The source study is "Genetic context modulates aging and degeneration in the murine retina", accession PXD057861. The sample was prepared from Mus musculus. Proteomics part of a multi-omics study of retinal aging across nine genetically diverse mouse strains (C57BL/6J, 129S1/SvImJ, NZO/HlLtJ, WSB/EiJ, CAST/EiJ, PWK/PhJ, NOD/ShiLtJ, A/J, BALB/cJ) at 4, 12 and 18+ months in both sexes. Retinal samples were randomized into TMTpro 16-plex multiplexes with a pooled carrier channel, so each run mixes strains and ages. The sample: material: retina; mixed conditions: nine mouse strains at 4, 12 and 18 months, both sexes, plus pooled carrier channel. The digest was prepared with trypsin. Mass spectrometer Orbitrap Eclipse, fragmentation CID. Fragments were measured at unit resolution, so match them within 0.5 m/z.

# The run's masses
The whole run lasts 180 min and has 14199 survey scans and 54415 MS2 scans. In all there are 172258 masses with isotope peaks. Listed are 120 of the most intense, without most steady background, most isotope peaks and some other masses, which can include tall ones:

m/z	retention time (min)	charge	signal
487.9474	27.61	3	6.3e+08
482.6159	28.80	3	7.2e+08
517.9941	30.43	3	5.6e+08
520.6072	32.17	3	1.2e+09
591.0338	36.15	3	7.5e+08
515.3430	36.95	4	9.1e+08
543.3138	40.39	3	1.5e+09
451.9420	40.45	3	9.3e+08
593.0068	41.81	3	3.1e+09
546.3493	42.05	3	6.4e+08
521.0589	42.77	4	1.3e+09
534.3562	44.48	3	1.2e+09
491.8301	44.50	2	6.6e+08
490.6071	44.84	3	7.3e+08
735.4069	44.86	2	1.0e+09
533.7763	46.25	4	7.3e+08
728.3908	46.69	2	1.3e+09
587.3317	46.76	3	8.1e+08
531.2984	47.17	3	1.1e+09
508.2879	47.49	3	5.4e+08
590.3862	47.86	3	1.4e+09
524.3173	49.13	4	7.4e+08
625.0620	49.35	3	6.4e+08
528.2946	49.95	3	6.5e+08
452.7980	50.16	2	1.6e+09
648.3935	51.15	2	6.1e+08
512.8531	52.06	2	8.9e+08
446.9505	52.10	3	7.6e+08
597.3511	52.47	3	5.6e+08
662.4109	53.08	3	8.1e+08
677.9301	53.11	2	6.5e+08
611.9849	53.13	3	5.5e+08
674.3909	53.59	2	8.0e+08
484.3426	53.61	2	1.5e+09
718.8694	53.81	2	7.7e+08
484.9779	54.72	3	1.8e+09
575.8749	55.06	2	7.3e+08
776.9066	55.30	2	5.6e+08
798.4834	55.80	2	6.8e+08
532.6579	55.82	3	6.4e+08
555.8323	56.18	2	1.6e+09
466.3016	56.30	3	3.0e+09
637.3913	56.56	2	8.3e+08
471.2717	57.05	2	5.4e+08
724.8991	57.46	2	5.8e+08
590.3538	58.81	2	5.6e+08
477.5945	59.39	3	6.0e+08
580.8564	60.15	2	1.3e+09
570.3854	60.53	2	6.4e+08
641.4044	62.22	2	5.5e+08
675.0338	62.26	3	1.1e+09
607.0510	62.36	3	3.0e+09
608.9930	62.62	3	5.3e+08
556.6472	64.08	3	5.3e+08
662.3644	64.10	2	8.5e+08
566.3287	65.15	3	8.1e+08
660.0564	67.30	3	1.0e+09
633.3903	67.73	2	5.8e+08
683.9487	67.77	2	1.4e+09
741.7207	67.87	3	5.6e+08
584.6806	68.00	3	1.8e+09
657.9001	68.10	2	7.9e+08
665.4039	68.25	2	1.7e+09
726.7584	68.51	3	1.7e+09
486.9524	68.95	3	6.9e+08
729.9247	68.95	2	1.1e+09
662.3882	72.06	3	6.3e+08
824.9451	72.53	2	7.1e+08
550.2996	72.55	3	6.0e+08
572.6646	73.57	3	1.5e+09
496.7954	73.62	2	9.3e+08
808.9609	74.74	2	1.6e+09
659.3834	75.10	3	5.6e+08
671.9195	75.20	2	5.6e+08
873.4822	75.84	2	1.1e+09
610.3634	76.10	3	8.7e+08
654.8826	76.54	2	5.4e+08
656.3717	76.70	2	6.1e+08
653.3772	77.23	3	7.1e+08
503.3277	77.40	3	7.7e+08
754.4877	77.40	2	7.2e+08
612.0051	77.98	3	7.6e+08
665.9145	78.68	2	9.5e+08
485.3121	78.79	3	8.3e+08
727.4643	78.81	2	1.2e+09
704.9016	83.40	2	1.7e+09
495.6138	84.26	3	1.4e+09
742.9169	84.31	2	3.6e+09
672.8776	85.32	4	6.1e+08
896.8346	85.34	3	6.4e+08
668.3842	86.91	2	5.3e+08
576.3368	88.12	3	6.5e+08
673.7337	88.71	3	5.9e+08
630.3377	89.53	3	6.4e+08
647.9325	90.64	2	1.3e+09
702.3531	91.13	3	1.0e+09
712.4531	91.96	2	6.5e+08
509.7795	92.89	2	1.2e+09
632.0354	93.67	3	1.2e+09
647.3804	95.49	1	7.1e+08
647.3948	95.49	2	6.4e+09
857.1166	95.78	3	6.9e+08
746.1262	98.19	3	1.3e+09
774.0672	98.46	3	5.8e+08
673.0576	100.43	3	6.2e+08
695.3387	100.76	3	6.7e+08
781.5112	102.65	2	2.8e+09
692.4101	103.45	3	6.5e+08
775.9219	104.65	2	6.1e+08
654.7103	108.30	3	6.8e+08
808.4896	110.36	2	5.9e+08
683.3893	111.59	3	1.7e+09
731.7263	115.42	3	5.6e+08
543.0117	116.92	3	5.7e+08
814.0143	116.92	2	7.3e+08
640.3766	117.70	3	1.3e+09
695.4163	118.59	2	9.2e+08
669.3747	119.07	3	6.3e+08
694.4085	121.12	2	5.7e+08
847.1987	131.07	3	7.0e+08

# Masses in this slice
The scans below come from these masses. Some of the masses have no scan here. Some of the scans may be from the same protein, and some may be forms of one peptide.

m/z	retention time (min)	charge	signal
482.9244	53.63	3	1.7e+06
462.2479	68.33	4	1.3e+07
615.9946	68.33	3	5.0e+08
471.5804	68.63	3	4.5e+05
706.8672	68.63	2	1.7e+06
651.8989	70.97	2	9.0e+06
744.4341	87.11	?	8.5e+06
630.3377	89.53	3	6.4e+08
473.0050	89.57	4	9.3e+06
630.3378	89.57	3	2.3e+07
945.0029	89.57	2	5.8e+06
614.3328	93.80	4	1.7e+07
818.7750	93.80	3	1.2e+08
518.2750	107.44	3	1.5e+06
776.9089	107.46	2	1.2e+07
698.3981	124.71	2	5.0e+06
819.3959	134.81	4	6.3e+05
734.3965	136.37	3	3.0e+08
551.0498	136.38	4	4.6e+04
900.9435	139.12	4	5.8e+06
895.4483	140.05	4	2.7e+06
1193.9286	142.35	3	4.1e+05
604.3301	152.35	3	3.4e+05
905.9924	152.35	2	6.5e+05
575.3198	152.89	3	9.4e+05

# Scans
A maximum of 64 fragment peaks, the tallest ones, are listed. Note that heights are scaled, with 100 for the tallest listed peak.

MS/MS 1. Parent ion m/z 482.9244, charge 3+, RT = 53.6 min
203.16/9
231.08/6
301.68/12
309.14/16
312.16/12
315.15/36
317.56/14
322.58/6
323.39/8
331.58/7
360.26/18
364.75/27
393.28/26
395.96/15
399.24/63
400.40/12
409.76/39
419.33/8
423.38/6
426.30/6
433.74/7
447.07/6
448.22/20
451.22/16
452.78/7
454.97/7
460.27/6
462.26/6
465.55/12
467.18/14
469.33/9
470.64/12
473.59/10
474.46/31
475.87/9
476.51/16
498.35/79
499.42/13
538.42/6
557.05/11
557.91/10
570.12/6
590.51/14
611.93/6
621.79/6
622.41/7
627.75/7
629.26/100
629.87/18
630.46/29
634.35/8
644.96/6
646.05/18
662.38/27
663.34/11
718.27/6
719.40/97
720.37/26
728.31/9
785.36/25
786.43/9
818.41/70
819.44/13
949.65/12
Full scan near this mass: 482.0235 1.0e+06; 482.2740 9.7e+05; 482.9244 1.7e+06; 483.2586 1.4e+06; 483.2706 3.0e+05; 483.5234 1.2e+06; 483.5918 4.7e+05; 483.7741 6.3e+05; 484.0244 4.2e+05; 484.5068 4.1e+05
Proposed peptide: (tmtpro)-NGWGVMVSHR [99%]
Source protein: Alpha-enolase (Eno1, P17182) (or a close relative)
Peaks accounted for: 312.16 (y2), 315.15 (y5++), 364.75 (y6++), 393.28 (y7++), 399.24 (y3), 400.40 (y3 iso1), 409.76 (b5++), 419.33 (b1), 448.22 (a2), 498.35 (y4), 499.42 (y4 iso1), 629.26 (y5), 634.35 (a3), 662.38 (b3), 663.34 (b3 iso1), 719.40 (b4), 720.37 (b4 iso1), 728.31 (y6), 785.36 (y7), 786.43 (y7 iso1), 818.41 (b5), 819.44 (b5 iso1), 949.65 (b6)

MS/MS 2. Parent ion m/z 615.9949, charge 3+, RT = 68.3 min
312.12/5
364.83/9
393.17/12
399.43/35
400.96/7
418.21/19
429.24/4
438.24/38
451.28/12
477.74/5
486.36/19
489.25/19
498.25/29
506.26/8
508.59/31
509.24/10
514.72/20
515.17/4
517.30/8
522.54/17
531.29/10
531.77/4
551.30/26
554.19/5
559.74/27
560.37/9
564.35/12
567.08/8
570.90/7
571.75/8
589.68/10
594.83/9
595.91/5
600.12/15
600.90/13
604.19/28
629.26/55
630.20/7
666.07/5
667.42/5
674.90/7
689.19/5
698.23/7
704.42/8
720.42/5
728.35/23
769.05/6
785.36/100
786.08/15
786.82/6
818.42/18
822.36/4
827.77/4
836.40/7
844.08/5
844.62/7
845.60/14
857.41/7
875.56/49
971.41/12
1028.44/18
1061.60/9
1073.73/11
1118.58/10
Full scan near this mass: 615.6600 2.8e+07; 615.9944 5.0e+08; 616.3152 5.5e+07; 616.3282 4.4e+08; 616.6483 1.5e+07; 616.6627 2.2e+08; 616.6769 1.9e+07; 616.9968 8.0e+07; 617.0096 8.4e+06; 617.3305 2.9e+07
Against scan 1, this peptide measures about 399.21 Da heavier. The peaks in common include scan 1's y2, y4, y5, y6, y6++, y7 and y7++. Moved by the same mass, divided by the ion's charge: that scan's b1 to 818.42 (b5 here), b3 to 1061.60 (b7 here), b4 to 1118.58 (b8 here), y5++ to 514.72 (y9++ here).
Proposed peptide: (tmtpro)-LAQSNGWGVMVSHR [99%]
Source protein: Alpha-enolase (Eno1, P17182) (or a close relative)
Peaks accounted for: 312.12 (y2), 364.83 (y6++), 393.17 (y7++), 418.21 (b1), 438.24 (b6++), 486.36 (y8++), 489.25 (b2), 498.25 (y4), 514.72 (y9++), 531.29 (b7++), 559.74 (b8++), 571.75 (y10++), 629.26 (y5), 630.20 (y5 iso1), 674.90 (b10++), 704.42 (b4), 728.35 (y6), 785.36 (y7), 818.42 (b5), 836.40 (b13++), 857.41 (b6-H2O), 875.56 (b6), 971.41 (y8), 1028.44 (y9), 1061.60 (b7), 1118.58 (b8)

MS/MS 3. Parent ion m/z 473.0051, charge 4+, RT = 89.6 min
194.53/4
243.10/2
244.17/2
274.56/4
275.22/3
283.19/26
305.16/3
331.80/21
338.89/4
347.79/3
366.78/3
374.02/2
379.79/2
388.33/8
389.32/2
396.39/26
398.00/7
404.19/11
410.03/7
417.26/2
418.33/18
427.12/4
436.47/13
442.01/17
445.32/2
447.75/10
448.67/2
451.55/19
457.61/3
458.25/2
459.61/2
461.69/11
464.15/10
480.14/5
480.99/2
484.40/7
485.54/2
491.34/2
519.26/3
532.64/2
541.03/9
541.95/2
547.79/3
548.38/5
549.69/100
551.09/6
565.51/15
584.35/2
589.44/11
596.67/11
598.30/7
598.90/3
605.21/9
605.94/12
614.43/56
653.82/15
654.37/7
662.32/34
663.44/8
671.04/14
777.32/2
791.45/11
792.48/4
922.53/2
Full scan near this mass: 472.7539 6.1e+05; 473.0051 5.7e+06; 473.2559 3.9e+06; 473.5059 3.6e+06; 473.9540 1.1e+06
Proposed peptide: (tmtpro)-LMIEMDGTENK(tmtpro) [99%]
Source protein: Alpha-enolase (Eno1, P17182)
Peaks accounted for: 283.19 (y2++), 331.80 (b3++), 347.79 (y3++), 396.39 (b4++), 418.33 (b1), 451.55 (y1), 461.69 (b5++), 484.40 (y6++), 541.03 (y7-H2O++), 549.69 (y7++), 565.51 (y2), 589.44 (b8-H2O++), 614.43 (y8++), 653.82 (b9-H2O++), 671.04 (y9++), 791.45 (b4), 792.48 (b4 iso1), 922.53 (b5)

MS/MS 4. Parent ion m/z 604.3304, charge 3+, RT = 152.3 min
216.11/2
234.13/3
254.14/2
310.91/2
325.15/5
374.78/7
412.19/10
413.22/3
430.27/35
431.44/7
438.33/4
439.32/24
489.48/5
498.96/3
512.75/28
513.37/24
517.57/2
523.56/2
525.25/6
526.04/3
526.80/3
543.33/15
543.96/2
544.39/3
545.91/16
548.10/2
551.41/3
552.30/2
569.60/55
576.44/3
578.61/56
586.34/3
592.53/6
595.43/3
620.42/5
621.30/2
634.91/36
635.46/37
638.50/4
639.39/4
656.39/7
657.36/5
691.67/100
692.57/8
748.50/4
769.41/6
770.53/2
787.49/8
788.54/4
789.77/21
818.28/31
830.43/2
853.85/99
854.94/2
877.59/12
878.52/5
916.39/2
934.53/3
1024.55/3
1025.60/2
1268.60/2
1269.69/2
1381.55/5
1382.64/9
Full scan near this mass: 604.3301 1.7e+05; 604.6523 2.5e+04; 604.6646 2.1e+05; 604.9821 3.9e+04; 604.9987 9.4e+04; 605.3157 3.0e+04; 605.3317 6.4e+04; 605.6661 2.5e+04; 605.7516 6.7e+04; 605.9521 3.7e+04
Proposed peptide: (tmtpro)-LAMQEFMILPVGAS [90%]
Source protein: Alpha-enolase (Eno1, P17182) (or a close relative)
Peaks accounted for: 216.11 (y3-H2O), 234.13 (y3), 412.19 (y5-H2O), 413.22 (y5-H2O iso1), 430.27 (y5), 431.44 (y5 iso1), 439.32 (b5++), 489.48 (b2), 512.75 (b6++), 525.25 (y6-H2O), 543.33 (y6), 569.60 (b7-H2O++), 578.61 (b7++), 620.42 (b3), 621.30 (b3 iso1), 634.91 (b8++), 656.39 (y7), 691.67 (b9++), 748.50 (b4), 787.49 (y8), 788.54 (y8 iso1), 789.77 (b11++), 818.28 (b12++), 853.85 (b13++), 877.59 (b5), 878.52 (b5 iso1), 934.53 (y9), 1024.55 (b6), 1025.60 (b6 iso1), 1268.60 (b8), 1269.69 (b8 iso1)

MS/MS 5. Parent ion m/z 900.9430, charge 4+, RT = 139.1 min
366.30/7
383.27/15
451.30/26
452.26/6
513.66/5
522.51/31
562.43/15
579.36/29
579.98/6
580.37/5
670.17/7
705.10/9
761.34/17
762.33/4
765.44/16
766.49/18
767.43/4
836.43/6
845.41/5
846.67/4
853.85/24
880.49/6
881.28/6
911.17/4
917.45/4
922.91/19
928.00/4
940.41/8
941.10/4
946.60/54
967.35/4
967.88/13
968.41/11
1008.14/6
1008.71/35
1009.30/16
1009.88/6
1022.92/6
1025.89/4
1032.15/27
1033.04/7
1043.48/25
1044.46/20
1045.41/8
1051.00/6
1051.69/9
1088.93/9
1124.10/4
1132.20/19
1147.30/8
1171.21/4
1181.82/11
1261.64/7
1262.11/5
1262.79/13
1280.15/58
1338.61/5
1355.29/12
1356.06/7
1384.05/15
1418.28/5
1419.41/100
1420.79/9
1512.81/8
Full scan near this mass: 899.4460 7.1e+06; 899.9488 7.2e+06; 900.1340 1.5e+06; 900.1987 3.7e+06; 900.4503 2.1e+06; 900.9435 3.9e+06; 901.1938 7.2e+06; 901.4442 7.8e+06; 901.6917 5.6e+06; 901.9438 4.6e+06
Proposed peptide: (tmtpro)-SFVQNYPVVSIEDPFDQDDWGAWQK(tmtpro) with a sodium ion in place of a proton (+21.982 Da) (unlocalised) [40%]
Source protein: Alpha-enolase (Eno1, P17182), if the peptide is right
Peaks accounted for: 383.27 (y3++), 451.30 (y1), 452.26 (y1 iso1), 522.51 (b6++), 562.43 (y2-NH3), 579.36 (y2), 765.44 (y3), 766.49 (b4), 767.43 (b4 iso1), 836.43 (y4), 845.41 (b12++), 880.49 (b5), 1022.92 (y14-H2O++), 1032.15 (y14++), 1043.48 (b6), 1044.46 (b6 iso1), 1088.93 (y15++), 1132.20 (y16++), 1181.82 (y17++), 1261.64 (b19++), 1338.61 (b9), 1418.28 (y21++)

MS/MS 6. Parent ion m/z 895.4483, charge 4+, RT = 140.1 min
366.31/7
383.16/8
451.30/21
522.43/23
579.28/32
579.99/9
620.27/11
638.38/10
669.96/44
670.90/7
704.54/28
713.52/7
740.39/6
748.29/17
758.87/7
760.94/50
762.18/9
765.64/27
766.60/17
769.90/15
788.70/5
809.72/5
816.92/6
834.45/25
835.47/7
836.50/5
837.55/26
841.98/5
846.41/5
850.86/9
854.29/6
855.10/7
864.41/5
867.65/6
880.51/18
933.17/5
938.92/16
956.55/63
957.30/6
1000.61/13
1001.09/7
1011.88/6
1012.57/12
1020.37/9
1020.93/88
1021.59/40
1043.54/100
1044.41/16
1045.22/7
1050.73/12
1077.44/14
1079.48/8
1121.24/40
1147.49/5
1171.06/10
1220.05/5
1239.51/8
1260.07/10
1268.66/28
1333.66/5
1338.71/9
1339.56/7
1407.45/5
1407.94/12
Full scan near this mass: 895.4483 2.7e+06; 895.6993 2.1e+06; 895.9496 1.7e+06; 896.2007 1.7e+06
Proposed peptide: (tmtpro)-SFVQNYPVVSIEDPFDQDDWGAWQK(tmtpro) [99%]
Source protein: Alpha-enolase (Eno1, P17182)
Peaks accounted for: 383.16 (y3++), 451.30 (y1), 579.28 (y2), 620.27 (b3-H2O or b8++), 638.38 (b3), 669.96 (b9++), 748.29 (b4-H2O or y3-NH3), 765.64 (y3), 769.90 (b11++), 834.45 (b12++), 880.51 (b5), 956.55 (y13++), 1020.93 (y14++), 1043.54 (b6), 1044.41 (b6 iso1), 1077.44 (y15++), 1079.48 (y6), 1121.24 (y16++), 1171.06 (y17++), 1220.05 (y18++), 1239.51 (b8), 1268.66 (y19++), 1338.71 (b9), 1339.56 (b9 iso1)

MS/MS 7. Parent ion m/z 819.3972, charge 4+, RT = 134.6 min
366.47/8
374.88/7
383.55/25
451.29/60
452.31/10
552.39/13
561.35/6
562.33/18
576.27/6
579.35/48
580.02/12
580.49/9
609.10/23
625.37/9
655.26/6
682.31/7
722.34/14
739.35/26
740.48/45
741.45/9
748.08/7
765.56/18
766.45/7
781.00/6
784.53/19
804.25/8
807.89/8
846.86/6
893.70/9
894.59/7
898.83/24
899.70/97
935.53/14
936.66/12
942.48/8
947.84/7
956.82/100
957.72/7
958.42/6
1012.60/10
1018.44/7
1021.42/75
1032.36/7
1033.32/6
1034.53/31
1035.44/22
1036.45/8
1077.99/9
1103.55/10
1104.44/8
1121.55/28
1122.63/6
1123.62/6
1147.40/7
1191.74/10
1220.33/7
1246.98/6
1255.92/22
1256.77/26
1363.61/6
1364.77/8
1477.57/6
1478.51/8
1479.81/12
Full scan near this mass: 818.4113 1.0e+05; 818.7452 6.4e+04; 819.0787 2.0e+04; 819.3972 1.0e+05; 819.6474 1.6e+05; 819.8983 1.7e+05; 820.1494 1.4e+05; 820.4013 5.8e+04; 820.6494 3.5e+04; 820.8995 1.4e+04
Relative to scan 6, the neutral mass is about 304.20 Da lighter. Shared peaks include that scan's y1, y2, y3, y13++ and y14++. Moved by the same mass, divided by the ion's charge: that scan's b5 to 576.27, b6 to 739.35, b8 to 935.53, b9 to 1034.53, b12++ to 682.31.
Proposed peptide: SFVQNYPVVSIEDPFDQDDWGAWQK(tmtpro) [99%]
Source protein: Alpha-enolase (Eno1, P17182)
Peaks accounted for: 451.29 (y1), 452.31 (y1 iso1), 562.33 (y2-NH3), 576.27 (b5), 579.35 (y2), 655.26 (y8++), 682.31 (b12++), 722.34 (b6-NH3), 739.35 (b6), 765.56 (y3), 766.45 (y3 iso1), 898.83 (y12++), 935.53 (b8), 956.82 (y13++), 1021.42 (y14++), 1034.53 (b9), 1035.44 (b9 iso1), 1077.99 (y15++), 1103.55 (b10-H2O), 1121.55 (b10), 1122.63 (b10 iso1), 1191.74 (b20++), 1255.92 (b22++), 1363.61 (b12)

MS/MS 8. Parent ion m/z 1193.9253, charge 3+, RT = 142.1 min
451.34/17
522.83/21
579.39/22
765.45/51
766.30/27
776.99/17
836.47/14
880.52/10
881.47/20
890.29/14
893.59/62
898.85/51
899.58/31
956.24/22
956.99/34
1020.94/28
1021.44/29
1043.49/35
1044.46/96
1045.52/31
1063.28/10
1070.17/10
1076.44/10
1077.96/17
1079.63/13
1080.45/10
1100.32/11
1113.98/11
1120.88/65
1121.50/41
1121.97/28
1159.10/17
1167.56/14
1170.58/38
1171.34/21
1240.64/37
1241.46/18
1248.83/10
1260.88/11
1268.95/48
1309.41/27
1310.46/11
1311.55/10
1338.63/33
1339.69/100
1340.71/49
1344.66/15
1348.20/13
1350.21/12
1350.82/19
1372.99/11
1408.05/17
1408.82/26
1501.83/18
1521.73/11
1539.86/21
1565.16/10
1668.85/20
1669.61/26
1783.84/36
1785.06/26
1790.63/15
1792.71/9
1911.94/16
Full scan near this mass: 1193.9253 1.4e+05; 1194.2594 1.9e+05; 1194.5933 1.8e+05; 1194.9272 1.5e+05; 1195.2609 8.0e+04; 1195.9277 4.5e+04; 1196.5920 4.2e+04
Against scan 6, this peptide measures about 0.99 Da heavier. The peaks in common include scan 6's y1, y2, y3, y6, y13++, y16++, y17++ and y19++.
Proposed peptide: (tmtpro)-SFVQN(deam)YPVVSIEDPFDQDDWGAWQK(tmtpro) [80%]; else (tmtpro)-SFVQ(deam)NYPVVSIEDPFDQDDWGAWQK(tmtpro) [15%]
These differ only in where the modification sits.
Source protein: Alpha-enolase (Eno1, P17182)
Peaks accounted for under the best match: 451.34 (y1), 522.83 (b6++), 579.39 (y2), 765.45 (y3), 776.99 (y10++), 836.47 (y4), 881.47 (b5), 893.59 (y5), 898.85 (y12++), 956.24 (y13++), 1021.44 (y14++), 1044.46 (b6), 1045.52 (b6 iso1), 1077.96 (y15++), 1079.63 (y6), 1080.45 (y6 iso1), 1120.88 (y16++), 1170.58 (y17++), 1240.64 (b8), 1241.46 (b8 iso1), 1268.95 (y19++), 1339.69 (b9), 1340.71 (b9 iso1), 1350.21 (y20++), 1372.99 (b21++), 1408.05 (b22++ or y21++), 1539.86 (b11), 1565.16 (b24++), 1668.85 (b12), 1783.84 (b13), 1911.94 (y13)

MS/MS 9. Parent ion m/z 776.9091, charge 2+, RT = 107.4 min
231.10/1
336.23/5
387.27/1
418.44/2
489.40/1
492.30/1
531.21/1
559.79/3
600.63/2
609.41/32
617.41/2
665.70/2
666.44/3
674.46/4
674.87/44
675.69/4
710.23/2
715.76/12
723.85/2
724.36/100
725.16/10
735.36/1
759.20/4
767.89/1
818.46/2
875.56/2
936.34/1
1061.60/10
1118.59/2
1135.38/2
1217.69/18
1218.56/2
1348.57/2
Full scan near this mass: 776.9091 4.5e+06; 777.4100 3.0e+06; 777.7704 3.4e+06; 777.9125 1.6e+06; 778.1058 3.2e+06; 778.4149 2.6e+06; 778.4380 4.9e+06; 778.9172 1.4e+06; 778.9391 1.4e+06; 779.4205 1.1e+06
Relative to scan 2, this peptide measures about 293.16 Da lighter. Shared peaks include that scan's b2, b5, b6 and b7. Moved by the same mass: that scan's y5 to 336.23 (y3 here), y7 to 492.30 (y5 here).
Proposed peptide: (tmtpro)-LAQSNGWGVMVS [90%]
Source protein: Alpha-enolase (Eno1, P17182) (or a close relative)
Peaks accounted for: 336.23 (y3), 489.40 (b2), 492.30 (y5), 617.41 (b3), 818.46 (b5), 875.56 (b6), 1061.60 (b7), 1217.69 (b9), 1218.56 (b9 iso1), 1348.57 (b10)

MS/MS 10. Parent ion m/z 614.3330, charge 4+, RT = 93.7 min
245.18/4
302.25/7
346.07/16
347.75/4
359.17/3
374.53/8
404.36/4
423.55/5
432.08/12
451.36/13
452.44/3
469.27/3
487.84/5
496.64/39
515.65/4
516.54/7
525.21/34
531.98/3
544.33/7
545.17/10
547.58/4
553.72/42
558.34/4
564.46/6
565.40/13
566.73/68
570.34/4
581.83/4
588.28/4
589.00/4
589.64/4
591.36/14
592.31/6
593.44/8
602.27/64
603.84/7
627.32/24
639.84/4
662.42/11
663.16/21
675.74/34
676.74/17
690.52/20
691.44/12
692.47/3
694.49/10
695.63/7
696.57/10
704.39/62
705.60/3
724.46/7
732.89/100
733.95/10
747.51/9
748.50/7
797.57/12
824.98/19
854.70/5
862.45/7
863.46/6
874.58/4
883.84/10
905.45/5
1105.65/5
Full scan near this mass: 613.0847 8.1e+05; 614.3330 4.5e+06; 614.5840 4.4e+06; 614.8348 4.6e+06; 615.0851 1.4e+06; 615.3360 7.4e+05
Proposed peptide: (tmtpro)-ATNVGDEGGFAPNILENK(tmtpro) [99%]
Source protein: Alpha-enolase (Eno1, P17182)
Peaks accounted for: 347.75 (y3++), 404.36 (y4++), 451.36 (y1), 452.44 (y1 iso1), 544.33 (b9-H2O++), 553.72 (b9++), 565.40 (y2), 591.36 (b3), 592.31 (b3 iso1), 662.42 (b11++ or a4), 675.74 (y9++), 690.52 (b4), 691.44 (b4 iso1), 694.49 (y3), 704.39 (y10++), 732.89 (y11++), 747.51 (b5), 854.70 (y13++), 862.45 (b6), 1105.65 (b9)

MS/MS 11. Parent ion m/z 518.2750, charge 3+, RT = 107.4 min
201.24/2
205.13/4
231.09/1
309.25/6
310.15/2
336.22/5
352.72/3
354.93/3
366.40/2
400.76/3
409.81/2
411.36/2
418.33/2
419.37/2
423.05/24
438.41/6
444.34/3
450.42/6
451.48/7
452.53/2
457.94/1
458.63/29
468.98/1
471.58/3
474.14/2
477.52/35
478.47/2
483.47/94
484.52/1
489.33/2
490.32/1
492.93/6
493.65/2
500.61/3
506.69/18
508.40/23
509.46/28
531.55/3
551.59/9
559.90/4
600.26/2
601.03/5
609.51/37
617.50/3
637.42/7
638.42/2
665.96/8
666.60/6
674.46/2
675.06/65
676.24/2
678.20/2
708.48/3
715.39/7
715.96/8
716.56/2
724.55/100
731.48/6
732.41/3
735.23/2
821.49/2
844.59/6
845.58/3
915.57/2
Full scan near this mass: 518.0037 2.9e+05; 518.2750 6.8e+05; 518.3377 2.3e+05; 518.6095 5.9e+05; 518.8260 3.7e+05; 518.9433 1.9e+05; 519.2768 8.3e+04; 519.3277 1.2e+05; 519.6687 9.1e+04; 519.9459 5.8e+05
Relative to scan 2, this peptide measures about 293.16 Da lighter. The peaks in common include scan 2's b6++ and b10++. Moved by the same mass: that scan's y4 to 205.13 (y2 here), y5 to 336.22 (y3 here).
Proposed peptide: (tmtpro)-LAQSNGWGVMVS [90%]
Source protein: Alpha-enolase (Eno1, P17182) (or a close relative)
Peaks accounted for: 205.13 (y2), 336.22 (y3), 438.41 (b6++), 474.14 (y5-H2O), 609.51 (b9++), 617.50 (b3), 665.96 (b10-H2O++), 675.06 (b10++), 724.55 (b11++)

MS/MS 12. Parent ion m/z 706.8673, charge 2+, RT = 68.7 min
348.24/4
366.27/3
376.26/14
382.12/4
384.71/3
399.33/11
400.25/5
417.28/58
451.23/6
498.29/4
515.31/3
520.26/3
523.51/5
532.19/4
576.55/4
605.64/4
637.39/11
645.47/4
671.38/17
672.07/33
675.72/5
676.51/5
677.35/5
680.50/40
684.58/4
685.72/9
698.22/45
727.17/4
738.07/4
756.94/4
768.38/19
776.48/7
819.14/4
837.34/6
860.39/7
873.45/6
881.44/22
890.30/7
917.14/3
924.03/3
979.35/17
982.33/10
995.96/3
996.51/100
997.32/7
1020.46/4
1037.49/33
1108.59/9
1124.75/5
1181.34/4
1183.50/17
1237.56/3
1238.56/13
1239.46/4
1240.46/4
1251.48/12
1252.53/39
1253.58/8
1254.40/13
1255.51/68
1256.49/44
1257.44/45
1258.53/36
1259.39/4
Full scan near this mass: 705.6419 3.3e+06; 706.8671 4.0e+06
Proposed peptide: (tmtpro)-AFNMIDQNR [99%]
Source protein: Myosin regulatory light chain 12B (Myl12b, Q3THE2) (or a close relative)
Peaks accounted for: 348.24 (a1), 376.26 (b1), 399.33 (y3-H2O), 417.28 (y3), 515.31 (y4-NH3), 532.19 (y4), 637.39 (b3), 645.47 (y5), 698.22 (precursor-H2O++), 768.38 (b4), 776.48 (y6), 873.45 (y7-NH3), 881.44 (b5), 996.51 (b6), 997.32 (b6 iso1), 1020.46 (y8-NH3), 1037.49 (y8), 1238.56 (b8), 1239.46 (b8 iso1)

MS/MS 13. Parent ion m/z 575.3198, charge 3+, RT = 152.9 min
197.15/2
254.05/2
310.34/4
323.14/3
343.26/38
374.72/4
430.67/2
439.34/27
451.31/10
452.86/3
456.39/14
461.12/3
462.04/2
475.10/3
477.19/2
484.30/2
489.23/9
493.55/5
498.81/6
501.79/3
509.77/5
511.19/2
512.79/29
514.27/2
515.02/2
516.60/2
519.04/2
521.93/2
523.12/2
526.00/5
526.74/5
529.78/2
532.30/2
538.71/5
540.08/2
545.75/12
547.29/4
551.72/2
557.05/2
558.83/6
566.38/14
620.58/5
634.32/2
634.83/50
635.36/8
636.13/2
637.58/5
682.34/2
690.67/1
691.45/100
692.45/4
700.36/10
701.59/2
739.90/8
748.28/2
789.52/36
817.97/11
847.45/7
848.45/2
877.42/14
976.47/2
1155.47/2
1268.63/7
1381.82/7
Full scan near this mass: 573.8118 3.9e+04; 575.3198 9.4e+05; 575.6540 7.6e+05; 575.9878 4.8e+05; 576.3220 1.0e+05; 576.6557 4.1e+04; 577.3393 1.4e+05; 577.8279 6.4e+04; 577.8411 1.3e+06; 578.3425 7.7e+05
Compared with scan 4, the neutral mass is about 87.03 Da lighter. The peaks in common include scan 4's b5, b5++, b6++, b8, b8++, b9++, b11++ and b12++. Moved by the same mass: that scan's y5 to 343.26 (y4 here), y6 to 456.39 (y5 here), y8 to 700.36 (y7 here), y9 to 847.45 (y8 here).
Proposed peptide: (tmtpro)-LAMQEFMILPVGA [99%]
Source protein: Alpha-enolase (Eno1, P17182) (or a close relative)
Peaks accounted for: 343.26 (y4), 439.34 (b5++), 456.39 (y5), 489.23 (b2), 512.79 (b6++), 620.58 (b3), 634.83 (b8++), 691.45 (b9++), 700.36 (y7), 739.90 (b10++), 748.28 (b4), 789.52 (b11++), 817.97 (b12++), 847.45 (y8), 848.45 (y8 iso1), 877.42 (b5), 976.47 (y9), 1268.63 (b8), 1381.82 (b9)

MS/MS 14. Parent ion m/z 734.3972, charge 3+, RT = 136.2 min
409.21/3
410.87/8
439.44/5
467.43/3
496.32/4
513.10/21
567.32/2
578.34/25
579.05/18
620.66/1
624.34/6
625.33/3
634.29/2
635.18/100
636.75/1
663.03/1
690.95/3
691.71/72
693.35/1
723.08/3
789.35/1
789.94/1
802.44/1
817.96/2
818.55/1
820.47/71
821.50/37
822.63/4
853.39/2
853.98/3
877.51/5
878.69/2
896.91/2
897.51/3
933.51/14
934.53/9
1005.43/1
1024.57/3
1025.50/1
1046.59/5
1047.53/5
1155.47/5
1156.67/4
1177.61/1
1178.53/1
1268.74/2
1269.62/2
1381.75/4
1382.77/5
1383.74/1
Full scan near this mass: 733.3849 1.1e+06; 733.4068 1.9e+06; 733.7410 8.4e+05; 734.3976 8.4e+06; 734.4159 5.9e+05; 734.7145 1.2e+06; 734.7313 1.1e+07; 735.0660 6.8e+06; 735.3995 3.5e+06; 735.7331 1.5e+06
Compared with scan 4, the neutral mass is about 390.20 Da heavier. The peaks in common include that scan's b5, b6, b6++, b7++, b8, b8++, b9++ and b13++. Moved by the same mass: scan 4's y3 to 624.34 (y6 here), y5 to 820.47 (y8 here), y6 to 933.51 (y9 here), y7 to 1046.59 (y10 here), y8 to 1177.61 (y11 here).
Proposed peptide: (tmtpro)-LAMQEFMILPVGASSFR [99%]
Source protein: Alpha-enolase (Eno1, P17182)
Peaks accounted for: 409.21 (y3), 410.87 (y8++), 467.43 (y9++), 496.32 (y4), 513.10 (b6++), 567.32 (y5), 578.34 (b7++), 624.34 (y6), 625.33 (y6 iso1), 635.18 (b8++), 691.71 (b9++), 820.47 (y8), 821.50 (y8 iso1), 853.39 (b13++), 877.51 (b5), 878.69 (b5 iso1), 896.91 (b14++), 933.51 (y9), 934.53 (y9 iso1), 1024.57 (b6), 1025.50 (b6 iso1), 1046.59 (y10), 1155.47 (b7), 1156.67 (b7 iso1), 1177.61 (y11), 1268.74 (b8), 1381.75 (b9), 1382.77 (b9 iso1)

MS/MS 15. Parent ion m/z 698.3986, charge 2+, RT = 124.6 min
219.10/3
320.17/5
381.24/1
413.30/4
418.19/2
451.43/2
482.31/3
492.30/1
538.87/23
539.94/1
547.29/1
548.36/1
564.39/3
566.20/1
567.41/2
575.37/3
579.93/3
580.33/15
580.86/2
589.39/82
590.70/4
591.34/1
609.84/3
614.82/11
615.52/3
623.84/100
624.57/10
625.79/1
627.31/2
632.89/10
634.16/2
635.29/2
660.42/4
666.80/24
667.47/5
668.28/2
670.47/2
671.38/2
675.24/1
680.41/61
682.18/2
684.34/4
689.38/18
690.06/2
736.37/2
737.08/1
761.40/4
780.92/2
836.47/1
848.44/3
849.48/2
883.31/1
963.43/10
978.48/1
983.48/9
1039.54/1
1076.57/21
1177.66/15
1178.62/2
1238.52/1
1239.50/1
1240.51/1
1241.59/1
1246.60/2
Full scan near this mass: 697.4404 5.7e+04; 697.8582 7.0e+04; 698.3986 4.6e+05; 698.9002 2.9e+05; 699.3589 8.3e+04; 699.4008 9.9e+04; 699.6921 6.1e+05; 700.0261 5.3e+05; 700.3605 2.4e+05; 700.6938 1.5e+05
Proposed peptide: (tmtpro)-IELTSDLTSL [99%]
Source protein: Matrix-remodelling associated 7 (Mxra7, Q9D1T2)
Peaks accounted for: 219.10 (y2), 320.17 (y3), 635.29 (y6), 660.42 (b3), 689.38 (precursor-H2O++), 736.37 (y7), 761.40 (b4), 848.44 (b5), 963.43 (b6), 1076.57 (b7), 1177.66 (b8), 1178.62 (b8 iso1)

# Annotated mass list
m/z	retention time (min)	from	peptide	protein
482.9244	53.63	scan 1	(tmtpro)-NGWGVMVSHR	Eno1 (or a close relative)
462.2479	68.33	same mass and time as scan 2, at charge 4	(tmtpro)-LAQSNGWGVMVSHR	Eno1 (or a close relative)
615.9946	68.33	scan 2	(tmtpro)-LAQSNGWGVMVSHR	Eno1 (or a close relative)
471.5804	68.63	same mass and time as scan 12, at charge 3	(tmtpro)-AFNMIDQNR	Myl12b (or a close relative)
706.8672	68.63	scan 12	(tmtpro)-AFNMIDQNR	Myl12b (or a close relative)
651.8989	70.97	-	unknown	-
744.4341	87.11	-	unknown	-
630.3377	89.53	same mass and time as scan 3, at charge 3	(tmtpro)-LMIEMDGTENK(tmtpro)	Eno1
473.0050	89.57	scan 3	(tmtpro)-LMIEMDGTENK(tmtpro)	Eno1
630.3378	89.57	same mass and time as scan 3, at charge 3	(tmtpro)-LMIEMDGTENK(tmtpro)	Eno1
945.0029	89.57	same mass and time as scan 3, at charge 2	(tmtpro)-LMIEMDGTENK(tmtpro)	Eno1
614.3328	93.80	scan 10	(tmtpro)-ATNVGDEGGFAPNILENK(tmtpro)	Eno1
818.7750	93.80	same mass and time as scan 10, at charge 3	(tmtpro)-ATNVGDEGGFAPNILENK(tmtpro)	Eno1
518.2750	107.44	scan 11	(tmtpro)-LAQSNGWGVMVS	Eno1 (or a close relative)
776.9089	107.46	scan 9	(tmtpro)-LAQSNGWGVMVS	Eno1 (or a close relative)
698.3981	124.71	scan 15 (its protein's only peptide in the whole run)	(tmtpro)-IELTSDLTSL	Mxra7 (rests on one peptide)
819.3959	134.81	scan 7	SFVQNYPVVSIEDPFDQDDWGAWQK(tmtpro)	Eno1
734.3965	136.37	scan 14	(tmtpro)-LAMQEFMILPVGASSFR	Eno1
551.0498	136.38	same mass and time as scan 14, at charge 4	(tmtpro)-LAMQEFMILPVGASSFR	Eno1
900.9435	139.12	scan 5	(tmtpro)-SFVQNYPVVSIEDPFDQDDWGAWQK(tmtpro) with a sodium ion in place of a proton (+21.982 Da); the site is not settled (only a guess)	Eno1, if the peptide is right
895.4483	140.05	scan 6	(tmtpro)-SFVQNYPVVSIEDPFDQDDWGAWQK(tmtpro)	Eno1
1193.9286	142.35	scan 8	(tmtpro)-SFVQN(deam)YPVVSIEDPFDQDDWGAWQK(tmtpro) (site uncertain)	Eno1
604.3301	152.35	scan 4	(tmtpro)-LAMQEFMILPVGAS	Eno1 (or a close relative)
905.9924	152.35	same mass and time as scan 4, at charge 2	(tmtpro)-LAMQEFMILPVGAS	Eno1 (or a close relative)
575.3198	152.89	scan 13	(tmtpro)-LAMQEFMILPVGA	Eno1 (or a close relative)

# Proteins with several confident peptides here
- Scans 1, 2, 3, 4, 6, 7, 8, 9, 10, 11, 13 and 14: 9 peptides of Alpha-enolase (Eno1, P17182). These scans cover residues 93-103, 163-179, 204-221, 282-306 and 359-372 of its 434 residues. 5 of the peptides could also come from a close relative. Scan 5 may belong here too.